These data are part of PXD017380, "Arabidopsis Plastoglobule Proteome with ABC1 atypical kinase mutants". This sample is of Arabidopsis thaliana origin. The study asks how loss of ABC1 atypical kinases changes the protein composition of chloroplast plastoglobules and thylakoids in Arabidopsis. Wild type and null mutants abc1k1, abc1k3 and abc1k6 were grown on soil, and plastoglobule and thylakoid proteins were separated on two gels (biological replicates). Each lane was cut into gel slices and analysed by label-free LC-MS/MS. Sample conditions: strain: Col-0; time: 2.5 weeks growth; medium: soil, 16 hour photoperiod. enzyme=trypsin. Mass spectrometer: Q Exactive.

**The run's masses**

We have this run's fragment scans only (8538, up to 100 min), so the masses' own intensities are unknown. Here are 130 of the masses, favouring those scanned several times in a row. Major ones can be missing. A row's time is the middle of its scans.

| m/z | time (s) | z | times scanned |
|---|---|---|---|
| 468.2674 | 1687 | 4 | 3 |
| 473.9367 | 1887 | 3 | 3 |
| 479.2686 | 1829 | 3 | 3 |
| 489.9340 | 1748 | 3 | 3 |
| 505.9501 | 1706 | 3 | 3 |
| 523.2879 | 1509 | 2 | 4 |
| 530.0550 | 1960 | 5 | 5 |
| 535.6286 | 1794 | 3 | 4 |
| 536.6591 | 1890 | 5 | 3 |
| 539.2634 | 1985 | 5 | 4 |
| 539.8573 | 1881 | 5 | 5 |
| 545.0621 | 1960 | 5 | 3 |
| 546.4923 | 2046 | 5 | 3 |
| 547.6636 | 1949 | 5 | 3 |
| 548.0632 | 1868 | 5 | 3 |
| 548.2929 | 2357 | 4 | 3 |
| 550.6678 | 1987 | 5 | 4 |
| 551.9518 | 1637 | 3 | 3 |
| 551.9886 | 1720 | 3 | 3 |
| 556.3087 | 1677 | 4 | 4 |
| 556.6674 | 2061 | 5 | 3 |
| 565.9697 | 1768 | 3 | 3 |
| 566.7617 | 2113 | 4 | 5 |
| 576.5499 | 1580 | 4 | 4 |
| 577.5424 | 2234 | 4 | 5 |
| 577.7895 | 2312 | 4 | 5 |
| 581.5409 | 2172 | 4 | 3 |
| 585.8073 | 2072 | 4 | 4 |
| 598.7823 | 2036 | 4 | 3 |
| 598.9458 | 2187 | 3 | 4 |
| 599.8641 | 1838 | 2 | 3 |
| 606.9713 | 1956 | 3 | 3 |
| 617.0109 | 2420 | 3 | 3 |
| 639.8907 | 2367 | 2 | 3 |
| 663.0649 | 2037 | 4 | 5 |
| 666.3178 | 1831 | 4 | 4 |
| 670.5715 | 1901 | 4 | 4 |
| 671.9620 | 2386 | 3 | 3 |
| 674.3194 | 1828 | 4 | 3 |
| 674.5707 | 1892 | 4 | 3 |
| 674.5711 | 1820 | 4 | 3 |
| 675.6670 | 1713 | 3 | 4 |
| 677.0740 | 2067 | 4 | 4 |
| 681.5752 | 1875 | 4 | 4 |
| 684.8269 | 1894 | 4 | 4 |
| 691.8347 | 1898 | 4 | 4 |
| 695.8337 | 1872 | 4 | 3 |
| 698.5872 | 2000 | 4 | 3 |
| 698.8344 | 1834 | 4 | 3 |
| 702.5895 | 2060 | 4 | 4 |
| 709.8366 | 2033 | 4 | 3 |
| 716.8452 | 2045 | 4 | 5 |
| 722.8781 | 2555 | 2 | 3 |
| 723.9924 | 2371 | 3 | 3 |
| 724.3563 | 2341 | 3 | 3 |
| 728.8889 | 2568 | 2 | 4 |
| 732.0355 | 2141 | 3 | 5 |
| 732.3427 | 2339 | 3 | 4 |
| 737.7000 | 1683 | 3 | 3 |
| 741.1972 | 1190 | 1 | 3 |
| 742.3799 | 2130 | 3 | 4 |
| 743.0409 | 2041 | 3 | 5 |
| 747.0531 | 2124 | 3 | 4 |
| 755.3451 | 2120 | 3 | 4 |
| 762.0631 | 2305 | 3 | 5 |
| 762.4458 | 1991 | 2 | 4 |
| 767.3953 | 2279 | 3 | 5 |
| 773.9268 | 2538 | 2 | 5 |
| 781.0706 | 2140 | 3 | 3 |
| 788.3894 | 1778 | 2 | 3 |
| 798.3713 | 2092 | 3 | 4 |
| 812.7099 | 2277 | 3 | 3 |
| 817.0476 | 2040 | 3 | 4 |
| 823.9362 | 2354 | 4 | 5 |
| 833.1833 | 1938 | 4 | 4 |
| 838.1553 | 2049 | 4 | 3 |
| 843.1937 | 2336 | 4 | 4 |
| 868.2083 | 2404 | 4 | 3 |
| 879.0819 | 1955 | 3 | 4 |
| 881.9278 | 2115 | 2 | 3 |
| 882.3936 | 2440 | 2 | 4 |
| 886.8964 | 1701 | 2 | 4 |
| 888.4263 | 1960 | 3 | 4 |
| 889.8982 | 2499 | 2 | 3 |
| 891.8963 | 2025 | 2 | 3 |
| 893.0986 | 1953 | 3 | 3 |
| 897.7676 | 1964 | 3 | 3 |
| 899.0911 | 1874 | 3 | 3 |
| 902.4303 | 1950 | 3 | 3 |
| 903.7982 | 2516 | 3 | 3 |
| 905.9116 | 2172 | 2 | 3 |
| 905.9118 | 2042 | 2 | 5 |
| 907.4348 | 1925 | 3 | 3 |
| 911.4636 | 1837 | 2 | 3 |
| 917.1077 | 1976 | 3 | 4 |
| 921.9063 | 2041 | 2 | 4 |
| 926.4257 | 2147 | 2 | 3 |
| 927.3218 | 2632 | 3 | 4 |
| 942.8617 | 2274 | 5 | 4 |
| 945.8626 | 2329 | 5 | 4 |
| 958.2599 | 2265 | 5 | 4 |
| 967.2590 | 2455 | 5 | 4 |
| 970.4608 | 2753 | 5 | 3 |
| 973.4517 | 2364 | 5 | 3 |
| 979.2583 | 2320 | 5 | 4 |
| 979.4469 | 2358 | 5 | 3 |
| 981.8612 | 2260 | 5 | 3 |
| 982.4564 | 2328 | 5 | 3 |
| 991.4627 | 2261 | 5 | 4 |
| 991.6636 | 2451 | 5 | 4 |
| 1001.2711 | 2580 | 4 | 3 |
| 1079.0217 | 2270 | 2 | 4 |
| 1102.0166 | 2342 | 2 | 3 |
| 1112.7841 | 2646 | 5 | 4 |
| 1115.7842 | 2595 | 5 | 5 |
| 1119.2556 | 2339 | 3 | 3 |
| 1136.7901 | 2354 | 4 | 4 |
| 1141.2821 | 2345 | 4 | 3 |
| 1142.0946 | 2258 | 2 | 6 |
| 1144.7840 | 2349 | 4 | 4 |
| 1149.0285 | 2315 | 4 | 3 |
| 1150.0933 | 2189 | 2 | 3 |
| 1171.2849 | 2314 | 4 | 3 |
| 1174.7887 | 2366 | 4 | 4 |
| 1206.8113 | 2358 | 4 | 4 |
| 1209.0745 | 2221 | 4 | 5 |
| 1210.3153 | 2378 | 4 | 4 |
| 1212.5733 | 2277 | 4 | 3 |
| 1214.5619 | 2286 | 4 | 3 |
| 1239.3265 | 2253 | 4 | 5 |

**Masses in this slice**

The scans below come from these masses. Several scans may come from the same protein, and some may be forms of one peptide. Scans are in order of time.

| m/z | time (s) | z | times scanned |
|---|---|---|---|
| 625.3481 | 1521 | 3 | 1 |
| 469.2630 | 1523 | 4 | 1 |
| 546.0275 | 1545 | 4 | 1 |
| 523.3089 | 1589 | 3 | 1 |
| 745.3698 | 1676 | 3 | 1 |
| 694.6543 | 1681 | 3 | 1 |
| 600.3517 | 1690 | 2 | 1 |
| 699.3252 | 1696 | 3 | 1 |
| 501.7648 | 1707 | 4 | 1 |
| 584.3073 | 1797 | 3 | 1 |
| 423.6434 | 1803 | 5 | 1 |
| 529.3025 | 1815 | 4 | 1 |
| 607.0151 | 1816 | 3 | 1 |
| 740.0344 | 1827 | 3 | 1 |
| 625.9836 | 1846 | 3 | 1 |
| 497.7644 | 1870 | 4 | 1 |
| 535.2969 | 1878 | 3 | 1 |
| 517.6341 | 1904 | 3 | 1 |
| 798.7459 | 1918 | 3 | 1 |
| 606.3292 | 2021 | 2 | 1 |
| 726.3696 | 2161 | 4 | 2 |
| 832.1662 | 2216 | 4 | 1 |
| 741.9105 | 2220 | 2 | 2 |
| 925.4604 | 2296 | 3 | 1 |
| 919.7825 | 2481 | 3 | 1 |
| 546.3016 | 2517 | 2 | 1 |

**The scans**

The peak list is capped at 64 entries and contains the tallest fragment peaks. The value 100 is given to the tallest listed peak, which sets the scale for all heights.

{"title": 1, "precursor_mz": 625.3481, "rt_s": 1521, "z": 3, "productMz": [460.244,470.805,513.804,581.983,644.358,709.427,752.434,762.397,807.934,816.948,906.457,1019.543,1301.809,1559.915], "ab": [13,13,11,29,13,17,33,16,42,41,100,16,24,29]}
Candidate sequences:
  LQELKDKIGSGSTQEIK (0.90)
From: Heat shock 70 kDa protein 6, chloroplastic (HSP70-6, Q9STW6)
Identified fragments:
752.434: y14^2
762.397: y7
807.934: b15^2
816.948: y15^2
906.457: y9
1019.543: y10

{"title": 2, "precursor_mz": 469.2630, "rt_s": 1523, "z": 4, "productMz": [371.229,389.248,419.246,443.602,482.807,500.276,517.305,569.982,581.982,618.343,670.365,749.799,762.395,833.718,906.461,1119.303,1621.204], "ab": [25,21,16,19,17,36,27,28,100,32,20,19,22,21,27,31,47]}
Candidate sequences:
  LQELKDKIGSGSTQEIK (0.90)
From: Heat shock 70 kDa protein 6, chloroplastic (HSP70-6, Q9STW6)
Identified fragments:
371.229: y3-H2O
419.246: b7-H2O^2
500.276: y4-NH3
517.305: y4
618.343: y5
670.365: b13-H2O^2
762.395: y7
906.461: y9

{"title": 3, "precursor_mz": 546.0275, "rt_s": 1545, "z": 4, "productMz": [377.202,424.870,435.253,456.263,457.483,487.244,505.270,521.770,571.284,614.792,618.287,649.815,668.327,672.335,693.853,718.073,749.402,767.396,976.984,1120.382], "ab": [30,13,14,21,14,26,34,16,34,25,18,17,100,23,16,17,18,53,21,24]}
Candidate sequences:
  RDAIDTKNQADSVVYQTEK (0.99)
From: Heat shock 70 kDa protein 6, chloroplastic (HSP70-6, Q9STW6) (or a close relative)
Identified fragments:
377.202: y3
456.263: b4
487.244: y4-H2O
505.270: y4
521.770: b9^2
571.284: b5
614.792: b11^2
668.327: y5
672.335: b6
767.396: y6

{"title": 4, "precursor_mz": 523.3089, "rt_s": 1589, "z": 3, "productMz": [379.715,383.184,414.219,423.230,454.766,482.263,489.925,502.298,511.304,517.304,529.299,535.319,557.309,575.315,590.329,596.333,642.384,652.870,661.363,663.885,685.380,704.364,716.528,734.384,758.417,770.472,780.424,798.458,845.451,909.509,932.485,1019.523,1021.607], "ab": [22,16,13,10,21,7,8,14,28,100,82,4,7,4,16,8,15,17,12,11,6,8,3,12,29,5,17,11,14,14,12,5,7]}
Candidate sequences:
  QLKELGEKIPGEVK (0.90)
From: Heat shock 70 kDa protein 6, chloroplastic (HSP70-6, Q9STW6)
Identified fragments:
454.766: b8-H2O^2
482.263: b4-NH3
511.304: b9-H2O^2
517.304: p-H2O^3
529.299: y5
535.319: y10^2
642.384: y6
652.870: b12-H2O^2
663.885: y12^2
770.472: y7
780.424: b7-H2O
909.509: b8-NH3
1021.607: b9-H2O

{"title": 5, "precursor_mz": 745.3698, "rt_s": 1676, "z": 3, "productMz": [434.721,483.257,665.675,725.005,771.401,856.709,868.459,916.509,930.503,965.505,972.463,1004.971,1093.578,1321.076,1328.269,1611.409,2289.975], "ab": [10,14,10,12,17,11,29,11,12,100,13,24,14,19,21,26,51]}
Candidate sequences:
  LIM[Oxidation]DNYDIM[Oxidation]KPPPNPNTTK (0.60)
From: L-ascorbate oxidase (AAO, Q8LPL3), if the peptide is right
Identified fragments:
483.257: y9^2
771.401: y7
868.459: y8
965.505: y9

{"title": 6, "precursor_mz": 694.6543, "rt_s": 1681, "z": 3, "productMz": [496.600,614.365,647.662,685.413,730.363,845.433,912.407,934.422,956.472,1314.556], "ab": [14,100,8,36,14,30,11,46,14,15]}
Candidate sequences:
  DVC[Carbamidomethyl]TFKENDQC[Carbamidomethyl]APQTLR (0.90)
From: L-ascorbate oxidase (AAO, Q8LPL3)
Identified fragments:
614.365: y5
730.363: y12^2
845.433: y7
934.422: y15^2
956.472: y8-NH3
1314.556: y11-NH3

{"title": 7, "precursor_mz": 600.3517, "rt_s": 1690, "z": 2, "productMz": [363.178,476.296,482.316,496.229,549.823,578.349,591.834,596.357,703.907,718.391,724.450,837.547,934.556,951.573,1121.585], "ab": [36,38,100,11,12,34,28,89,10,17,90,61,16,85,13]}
Candidate sequences:
  TFNLKNPPLR (0.99)
From: L-ascorbate oxidase (AAO, Q8LPL3)
Identified fragments:
476.296: y8^2
482.316: y4
549.823: y9^2
591.834: p-NH3^2
596.357: y5
718.391: b6
724.450: y6
837.547: y7
934.556: y8-NH3
951.573: y8

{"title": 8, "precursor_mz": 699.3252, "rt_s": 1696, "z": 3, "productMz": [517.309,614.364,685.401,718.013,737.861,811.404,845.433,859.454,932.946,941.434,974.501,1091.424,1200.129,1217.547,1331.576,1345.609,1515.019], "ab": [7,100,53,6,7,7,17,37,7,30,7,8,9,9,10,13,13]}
Candidate sequences:
  DLC[Carbamidomethyl]TFKENDQC[Carbamidomethyl]APQTLR (0.90)
From: a variant or close relative of L-ascorbate oxidase (AAO, Q8LPL3)
Identified fragments:
517.309: y4
614.364: y5
685.401: y6
845.433: y7

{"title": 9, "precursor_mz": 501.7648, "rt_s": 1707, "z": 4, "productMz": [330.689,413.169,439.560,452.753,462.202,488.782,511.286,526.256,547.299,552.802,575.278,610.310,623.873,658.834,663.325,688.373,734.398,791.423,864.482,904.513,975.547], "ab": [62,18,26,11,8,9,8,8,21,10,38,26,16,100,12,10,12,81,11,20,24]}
Candidate sequences:
  IGKM[Oxidation]EIPDEALGC[Carbamidomethyl]GLTRK (0.90)
From: L-ascorbate oxidase (AAO, Q8LPL3)
Identified fragments:
413.169: internal-PDEA
439.560: y12^3
452.753: y8^2
462.202: internal-GKM[Oxidation]E
511.286: b5-CH4SO
526.256: internal-PDEAL
552.802: y10^2
575.278: b5
610.310: y11^2
658.834: y12^2
688.373: b6
734.398: y6
791.423: y7
904.513: y8
975.547: y9

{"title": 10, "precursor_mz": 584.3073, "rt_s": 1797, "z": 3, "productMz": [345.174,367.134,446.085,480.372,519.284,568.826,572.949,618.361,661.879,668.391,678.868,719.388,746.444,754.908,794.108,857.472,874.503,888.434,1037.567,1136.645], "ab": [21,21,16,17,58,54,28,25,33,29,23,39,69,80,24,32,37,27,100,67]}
Candidate sequences:
  NQADSVVYQTEKQLK (0.99)
From: Heat shock 70 kDa protein 6, chloroplastic (HSP70-6, Q9STW6) (or a close relative)
Identified fragments:
519.284: y8^2
568.826: y9^2
618.361: y10^2
661.879: y11^2
719.388: y12^2
746.444: y6
754.908: y13^2
857.472: y7-NH3
874.503: y7
1037.567: y8
1136.645: y9

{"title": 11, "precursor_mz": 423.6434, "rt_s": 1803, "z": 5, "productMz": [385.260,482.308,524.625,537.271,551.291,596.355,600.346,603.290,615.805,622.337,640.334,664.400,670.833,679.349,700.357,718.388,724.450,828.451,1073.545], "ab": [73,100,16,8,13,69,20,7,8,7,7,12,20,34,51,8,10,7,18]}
Relative to scan 7, this peptide measures about 914.49 Da heavier. The peaks in common include scan 7's y4, y5 and y6.
Candidate sequences:
  FKPGIDEKTFNLKNPPLR (0.90)
From: L-ascorbate oxidase (AAO, Q8LPL3)
Identified fragments:
385.260: y3
482.308: y4
524.625: y13^3
596.355: y5
600.346: y10^2
640.334: internal-PGIDEK
664.400: y11^2
724.450: y6

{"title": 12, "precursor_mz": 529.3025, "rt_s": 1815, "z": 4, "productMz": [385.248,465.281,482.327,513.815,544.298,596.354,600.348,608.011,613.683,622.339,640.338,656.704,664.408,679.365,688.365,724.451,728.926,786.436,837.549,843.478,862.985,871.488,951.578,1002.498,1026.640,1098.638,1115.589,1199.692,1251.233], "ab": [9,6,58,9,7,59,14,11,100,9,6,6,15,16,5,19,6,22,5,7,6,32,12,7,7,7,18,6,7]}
The same neutral mass as scan 11, at another charge and at about the same time. Shared peaks include scan 11's y5, y6, y10^2 and y11^2.
Candidate sequences:
  FKPGIDEKTFNLKNPPLR (0.99)
From: L-ascorbate oxidase (AAO, Q8LPL3)
Identified fragments:
465.281: y4-NH3
596.354: y5
600.348: y10^2
613.683: y16^3
640.338: b6-H2O
664.408: y11^2
724.451: y6
728.926: y12^2
786.436: y13^2
862.985: y15-NH3^2
871.488: y15^2
951.578: y8
1098.638: y9
1199.692: y10

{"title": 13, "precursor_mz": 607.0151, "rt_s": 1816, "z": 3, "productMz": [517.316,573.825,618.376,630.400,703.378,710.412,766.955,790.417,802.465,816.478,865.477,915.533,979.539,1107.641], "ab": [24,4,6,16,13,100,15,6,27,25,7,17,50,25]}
Candidate sequences:
  TNALPSKKYWISVGVR (0.50)
  TNAIPSKKYWISVGVR (0.50)
Mass alone cannot separate the I and L versions.
From: L-ascorbate oxidase (AAO, Q8LPL3)
Identified fragments, taking the likeliest candidate:
517.316: y5
618.376: y10^2
630.400: y6
710.412: y12^2
766.955: y13^2
802.465: y14^2
816.478: y7
979.539: y8
1107.641: y9

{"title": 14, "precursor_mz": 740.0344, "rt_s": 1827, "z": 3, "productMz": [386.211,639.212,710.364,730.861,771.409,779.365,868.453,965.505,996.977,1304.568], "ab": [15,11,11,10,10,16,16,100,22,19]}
Candidate sequences:
  LIM[Oxidation]DNYDIMKPPPNPNTTK (0.35)
  LIMDNYDIM[Oxidation]KPPPNPNTTK (0.25)
Too few site-determining ions to place the modification firmly.
From: L-ascorbate oxidase (AAO, Q8LPL3), if the peptide is right
Identified fragments, taking the likeliest candidate:
386.211: y7^2
771.409: y7
868.453: y8
965.505: y9

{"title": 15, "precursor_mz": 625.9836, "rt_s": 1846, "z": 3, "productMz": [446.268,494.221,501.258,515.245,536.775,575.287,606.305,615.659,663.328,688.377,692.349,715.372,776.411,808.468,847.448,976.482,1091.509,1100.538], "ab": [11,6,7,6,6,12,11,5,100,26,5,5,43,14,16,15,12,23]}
Against scan 9, the neutral mass is about 128.10 Da lighter. The peaks in common include scan 9's b5 and b6. Shifted by that mass: that scan's y6 to 606.305 (y5 here), y7 to 663.328 (y6 here), y8 to 776.411 (y7 here), y9 to 847.448 (y8 here).
Candidate sequences:
  IGKM[Oxidation]EIPDEALGC[Carbamidomethyl]GLTR (0.99)
From: L-ascorbate oxidase (AAO, Q8LPL3)
Identified fragments:
446.268: y4
515.245: b9^2
575.287: b5
606.305: y5
663.328: y6
688.377: b6
776.411: y7
847.448: y8
976.482: y9
1091.509: y10
1100.538: b10

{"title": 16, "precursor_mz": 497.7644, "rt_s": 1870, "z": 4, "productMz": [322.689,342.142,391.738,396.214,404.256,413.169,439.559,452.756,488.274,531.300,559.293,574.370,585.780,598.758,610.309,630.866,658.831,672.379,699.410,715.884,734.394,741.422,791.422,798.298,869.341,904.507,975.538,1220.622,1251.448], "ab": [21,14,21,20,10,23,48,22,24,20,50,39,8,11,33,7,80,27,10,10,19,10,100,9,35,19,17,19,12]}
Relative to scan 9, the neutral mass is about 16.00 Da lighter. Shared peaks include that scan's y6, y7, y8, y8^2, y9, y11^2, y12^2 and y12^3. Moved by the same mass: scan 9's b6 to 672.379.
Candidate sequences:
  IGKMEIPDEALGC[Carbamidomethyl]GLTRK (0.99)
From: L-ascorbate oxidase (AAO, Q8LPL3)
Identified fragments:
396.214: y7^2
404.256: y3
413.169: internal-PDEA
439.559: y12^3
452.756: y8^2
488.274: y9^2
531.300: a5
559.293: b5
574.370: y5
610.309: y11^2
658.831: y12^2
672.379: b6
734.394: y6
791.422: y7
904.507: y8
975.538: y9

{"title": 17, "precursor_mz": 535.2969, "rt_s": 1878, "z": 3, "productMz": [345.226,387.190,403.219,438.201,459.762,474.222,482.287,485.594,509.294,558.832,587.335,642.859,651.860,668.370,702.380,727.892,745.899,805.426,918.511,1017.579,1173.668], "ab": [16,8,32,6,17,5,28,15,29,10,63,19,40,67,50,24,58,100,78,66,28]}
Candidate sequences:
  LSTEGVVIHWHGIR (0.99)
From: L-ascorbate oxidase (AAO, Q8LPL3)
Identified fragments:
345.226: y3
387.190: internal-TEGV
403.219: y6^2
459.762: y7^2
482.287: y4
509.294: y8^2
558.832: y9^2
587.335: y10^2
642.859: y11-H2O^2
651.860: y11^2
668.370: y5
702.380: y12^2
745.899: y13^2
805.426: y6
918.511: y7
1017.579: y8
1173.668: y10

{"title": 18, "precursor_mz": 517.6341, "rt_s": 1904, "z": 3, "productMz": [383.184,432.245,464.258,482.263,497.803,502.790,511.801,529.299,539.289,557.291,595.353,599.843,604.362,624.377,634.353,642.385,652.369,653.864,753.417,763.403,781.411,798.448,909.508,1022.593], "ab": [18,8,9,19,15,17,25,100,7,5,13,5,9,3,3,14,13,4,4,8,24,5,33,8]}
Candidate sequences:
  [Gln->pyro-Glu]-QLKELGEKIPGEVK (0.99)
From: Heat shock 70 kDa protein 6, chloroplastic (HSP70-6, Q9STW6)
Identified fragments:
432.245: y4
482.263: b4
502.790: b9-H2O^2
511.801: b9^2
529.299: y5
595.353: b5
599.843: y11^2
624.377: y6-H2O
634.353: b6-H2O
642.385: y6
652.369: b6
753.417: a7
763.403: b7-H2O
781.411: b7
909.508: b8
1022.593: b9

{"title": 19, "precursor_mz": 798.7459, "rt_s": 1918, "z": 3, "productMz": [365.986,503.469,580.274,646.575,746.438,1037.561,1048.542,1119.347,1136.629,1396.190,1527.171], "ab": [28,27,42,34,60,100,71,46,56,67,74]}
Compared with scan 10, the neutral mass is about 643.32 Da heavier. Recurring here: scan 10's y6, y8 and y9.
Candidate sequences:
  DAIDTKNQADSVVYQTEKQLK (0.60)
From: Heat shock 70 kDa protein 6, chloroplastic (HSP70-6, Q9STW6) (or a close relative), if the peptide is right
Identified fragments:
580.274: b11^2
746.438: y6
1037.561: y8
1136.629: y9

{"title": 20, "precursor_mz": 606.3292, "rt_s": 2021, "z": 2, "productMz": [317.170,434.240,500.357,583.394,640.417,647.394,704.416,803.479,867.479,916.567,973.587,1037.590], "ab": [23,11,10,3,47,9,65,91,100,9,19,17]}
Candidate sequences:
  SSGLYGM[Oxidation]LIVR (0.99)
From: L-ascorbate oxidase (AAO, Q8LPL3)
Identified fragments:
434.240: y7^2
500.357: y4
583.394: y5-CH4SO
640.417: y6-CH4SO
647.394: y5
704.416: y6
803.479: y7-CH4SO
867.479: y7
916.567: y8-CH4SO
973.587: y9-CH4SO
1037.590: y9

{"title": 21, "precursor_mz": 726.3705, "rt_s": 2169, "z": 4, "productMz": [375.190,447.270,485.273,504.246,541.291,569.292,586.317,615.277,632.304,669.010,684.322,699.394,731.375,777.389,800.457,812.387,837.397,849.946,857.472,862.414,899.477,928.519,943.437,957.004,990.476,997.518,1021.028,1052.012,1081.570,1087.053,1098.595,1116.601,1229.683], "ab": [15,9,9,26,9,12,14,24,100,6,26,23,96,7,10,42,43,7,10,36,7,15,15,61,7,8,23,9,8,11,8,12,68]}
Candidate sequences:
  KQDITITGASTLPKDEVDQMVQEAER (0.99)
From: Heat shock 70 kDa protein 6, chloroplastic (HSP70-6, Q9STW6)
Identified fragments:
485.273: b4
504.246: y4
569.292: b5-NH3
586.317: b5
615.277: y5-NH3
632.304: y5
684.322: internal-PKDEVD
731.375: y6
800.457: b7
837.397: y14^2
849.946: b16^2
857.472: b8
862.414: y7
899.477: b17^2
928.519: b9
957.004: b18^2
990.476: y8
1021.028: b19^2
1052.012: y19^2
1098.595: b11-H2O
1116.601: b11
1229.683: b12

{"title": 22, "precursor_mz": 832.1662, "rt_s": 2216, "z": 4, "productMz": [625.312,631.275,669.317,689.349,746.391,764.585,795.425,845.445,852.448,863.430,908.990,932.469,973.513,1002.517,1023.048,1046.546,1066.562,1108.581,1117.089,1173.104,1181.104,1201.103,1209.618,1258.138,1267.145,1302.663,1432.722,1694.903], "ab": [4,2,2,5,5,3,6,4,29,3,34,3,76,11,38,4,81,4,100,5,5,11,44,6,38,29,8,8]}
Candidate sequences:
  SEVFSTAADGQTSVEINVLQGEREFVRDNK (0.90)
From: Heat shock 70 kDa protein 6, chloroplastic (HSP70-6, Q9STW6) (or a close relative)
Identified fragments:
625.312: y10^2
689.349: y11^2
795.425: y13^2
852.448: y14^2
908.990: y15^2
973.513: y16^2
1023.048: y17^2
1046.546: y8-NH3
1066.562: y18^2
1108.581: y19-NH3^2
1117.089: y19^2
1181.104: y20^2
1201.103: b23-H2O^2
1209.618: y21^2
1258.138: y22-H2O^2
1267.145: y22^2
1302.663: y23^2

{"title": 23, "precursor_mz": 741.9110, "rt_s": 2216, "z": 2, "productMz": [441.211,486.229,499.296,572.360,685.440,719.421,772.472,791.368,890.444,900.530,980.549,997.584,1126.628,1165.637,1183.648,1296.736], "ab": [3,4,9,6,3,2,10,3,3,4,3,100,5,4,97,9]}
Candidate sequences:
  WIGEPQSLLINGR (0.99)
From: L-ascorbate oxidase (AAO, Q8LPL3)
Identified fragments:
499.296: y9^2
572.360: y5
685.440: y6
772.472: y7
900.530: y8
980.549: y9-NH3
997.584: y9
1126.628: y10
1165.637: y11-H2O
1183.648: y11
1296.736: y12

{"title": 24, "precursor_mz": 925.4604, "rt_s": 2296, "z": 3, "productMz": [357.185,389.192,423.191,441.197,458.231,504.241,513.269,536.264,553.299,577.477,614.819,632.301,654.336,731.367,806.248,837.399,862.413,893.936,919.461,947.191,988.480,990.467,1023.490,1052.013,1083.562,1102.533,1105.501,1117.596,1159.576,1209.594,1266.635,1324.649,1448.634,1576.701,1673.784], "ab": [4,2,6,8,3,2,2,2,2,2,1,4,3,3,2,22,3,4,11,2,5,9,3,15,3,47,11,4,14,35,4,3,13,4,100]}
Compared with scan 21, this peptide measures about 128.09 Da lighter. Shared peaks include scan 21's y4, y5, y6, y7, y8, y14^2 and y19^2. Shifted by that mass: that scan's b5 to 458.231 (b4 here).
Candidate sequences:
  QDITITGASTLPKDEVDQMVQEAER (0.99)
From: Heat shock 70 kDa protein 6, chloroplastic (HSP70-6, Q9STW6)
Identified fragments:
357.185: y3-H2O
423.191: y7-NH3^2
441.197: b4-NH3
458.231: b4
504.241: y4
553.299: b5-H2O
632.301: y5
654.336: b6-H2O
731.367: y6
837.399: y14^2
862.413: y7
893.936: y15^2
919.461: p-H2O^3
988.480: b10
990.467: y8
1023.490: y18^2
1052.013: y19^2
1083.562: b11-H2O
1102.533: y20^2
1105.501: y9
1209.594: y22^2
1448.634: y12
1576.701: y13
1673.784: y14

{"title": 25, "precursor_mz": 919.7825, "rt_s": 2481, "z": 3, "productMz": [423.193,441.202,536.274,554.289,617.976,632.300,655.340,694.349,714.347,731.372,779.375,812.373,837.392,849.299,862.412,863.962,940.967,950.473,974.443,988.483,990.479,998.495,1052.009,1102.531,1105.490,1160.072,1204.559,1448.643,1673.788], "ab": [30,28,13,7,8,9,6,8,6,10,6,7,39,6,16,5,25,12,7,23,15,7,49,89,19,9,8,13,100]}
Relative to scan 24, this peptide measures about 17.03 Da lighter. Recurring here: that scan's y7, y8, y9, y12, y14, y14^2, y19^2 and y20^2. Shifted by that mass: that scan's b4 to 441.202.
Candidate sequences:
  [Gln->pyro-Glu]-QDITITGASTLPKDEVDQMVQEAER (0.90)
From: Heat shock 70 kDa protein 6, chloroplastic (HSP70-6, Q9STW6)
Identified fragments:
423.193: b4-H2O
441.202: b4
536.274: b5-H2O
554.289: b5
632.300: y5
655.340: b6
694.349: b7-H2O
714.347: y6-NH3
731.372: y6
837.392: y14^2
862.412: y7
990.479: y8
1052.009: y19^2
1102.531: y20^2
1105.490: y9
1204.559: y10
1448.643: y12
1673.788: y14

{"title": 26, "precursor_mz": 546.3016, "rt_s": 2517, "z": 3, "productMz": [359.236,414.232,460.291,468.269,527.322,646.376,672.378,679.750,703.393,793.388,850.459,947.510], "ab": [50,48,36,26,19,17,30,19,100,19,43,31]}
Candidate sequences:
  NTVVLYPFGWTAIR (0.50)
  NTVVLYPFGWTALR (0.50)
Mass alone cannot separate the I and L versions.
From: L-ascorbate oxidase (AAO, Q8LPL3)
Identified fragments, taking the likeliest candidate:
359.236: y3
414.232: b4
460.291: y4
527.322: b5
646.376: y5
672.378: b6-H2O
703.393: y6
850.459: y7
947.510: y8

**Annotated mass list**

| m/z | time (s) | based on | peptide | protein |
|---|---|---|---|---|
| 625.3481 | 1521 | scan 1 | LQELKDKIGSGSTQEIK | HSP70-6 |
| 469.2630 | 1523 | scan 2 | LQELKDKIGSGSTQEIK | HSP70-6 |
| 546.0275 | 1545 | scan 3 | RDAIDTKNQADSVVYQTEK | HSP70-6 (or a close relative) |
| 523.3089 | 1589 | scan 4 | QLKELGEKIPGEVK | HSP70-6 |
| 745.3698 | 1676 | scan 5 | LIM[Oxidation]DNYDIM[Oxidation]KPPPNPNTTK (uncertain) | AAO, if the peptide is right |
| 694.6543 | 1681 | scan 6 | DVC[Carbamidomethyl]TFKENDQC[Carbamidomethyl]APQTLR | AAO |
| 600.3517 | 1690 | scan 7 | TFNLKNPPLR | AAO |
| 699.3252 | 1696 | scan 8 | DLC[Carbamidomethyl]TFKENDQC[Carbamidomethyl]APQTLR | a variant or close relative of AAO |
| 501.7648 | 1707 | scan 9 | IGKM[Oxidation]EIPDEALGC[Carbamidomethyl]GLTRK | AAO |
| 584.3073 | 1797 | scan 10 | NQADSVVYQTEKQLK | HSP70-6 (or a close relative) |
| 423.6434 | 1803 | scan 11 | FKPGIDEKTFNLKNPPLR | AAO |
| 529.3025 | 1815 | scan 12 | FKPGIDEKTFNLKNPPLR | AAO |
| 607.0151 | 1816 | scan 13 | TNALPSKKYWISVGVR (I or L uncertain) | AAO |
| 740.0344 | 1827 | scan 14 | LIM[Oxidation]DNYDIMKPPPNPNTTK (only a guess) | AAO, if the peptide is right |
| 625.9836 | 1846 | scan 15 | IGKM[Oxidation]EIPDEALGC[Carbamidomethyl]GLTR | AAO |
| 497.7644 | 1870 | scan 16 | IGKMEIPDEALGC[Carbamidomethyl]GLTRK | AAO |
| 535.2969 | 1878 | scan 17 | LSTEGVVIHWHGIR | AAO |
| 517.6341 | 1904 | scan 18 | [Gln->pyro-Glu]-QLKELGEKIPGEVK | HSP70-6 |
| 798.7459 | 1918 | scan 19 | DAIDTKNQADSVVYQTEKQLK (uncertain) | HSP70-6 (or a close relative), if the peptide is right |
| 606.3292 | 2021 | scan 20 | SSGLYGM[Oxidation]LIVR | AAO |
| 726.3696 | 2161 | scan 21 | KQDITITGASTLPKDEVDQMVQEAER | HSP70-6 |
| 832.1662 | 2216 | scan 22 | SEVFSTAADGQTSVEINVLQGEREFVRDNK | HSP70-6 (or a close relative) |
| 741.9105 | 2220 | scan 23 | WIGEPQSLLINGR | AAO |
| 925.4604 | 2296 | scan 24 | QDITITGASTLPKDEVDQMVQEAER | HSP70-6 |
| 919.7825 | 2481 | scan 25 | [Gln->pyro-Glu]-QDITITGASTLPKDEVDQMVQEAER | HSP70-6 |
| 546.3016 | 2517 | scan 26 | NTVVLYPFGWTAIR (I or L uncertain) | AAO |

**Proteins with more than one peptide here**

- Scans 1, 2, 3, 4, 10, 18, 21, 22, 24 and 25: 7 peptides of Heat shock 70 kDa protein 6, chloroplastic (HSP70-6, Q9STW6). These scans cover residues 494-523, 567-592, 601-633 and 640-656 of its 718 residues. 3 of the peptides could also come from a close relative. Scan 19 may belong here too.
- Scans 6, 7, 8, 9, 11, 12, 13, 15, 16, 17, 20, 23 and 26: 11 peptides of L-ascorbate oxidase (AAO, Q8LPL3) or of its close relatives. Scans 5 and 14 may belong here too.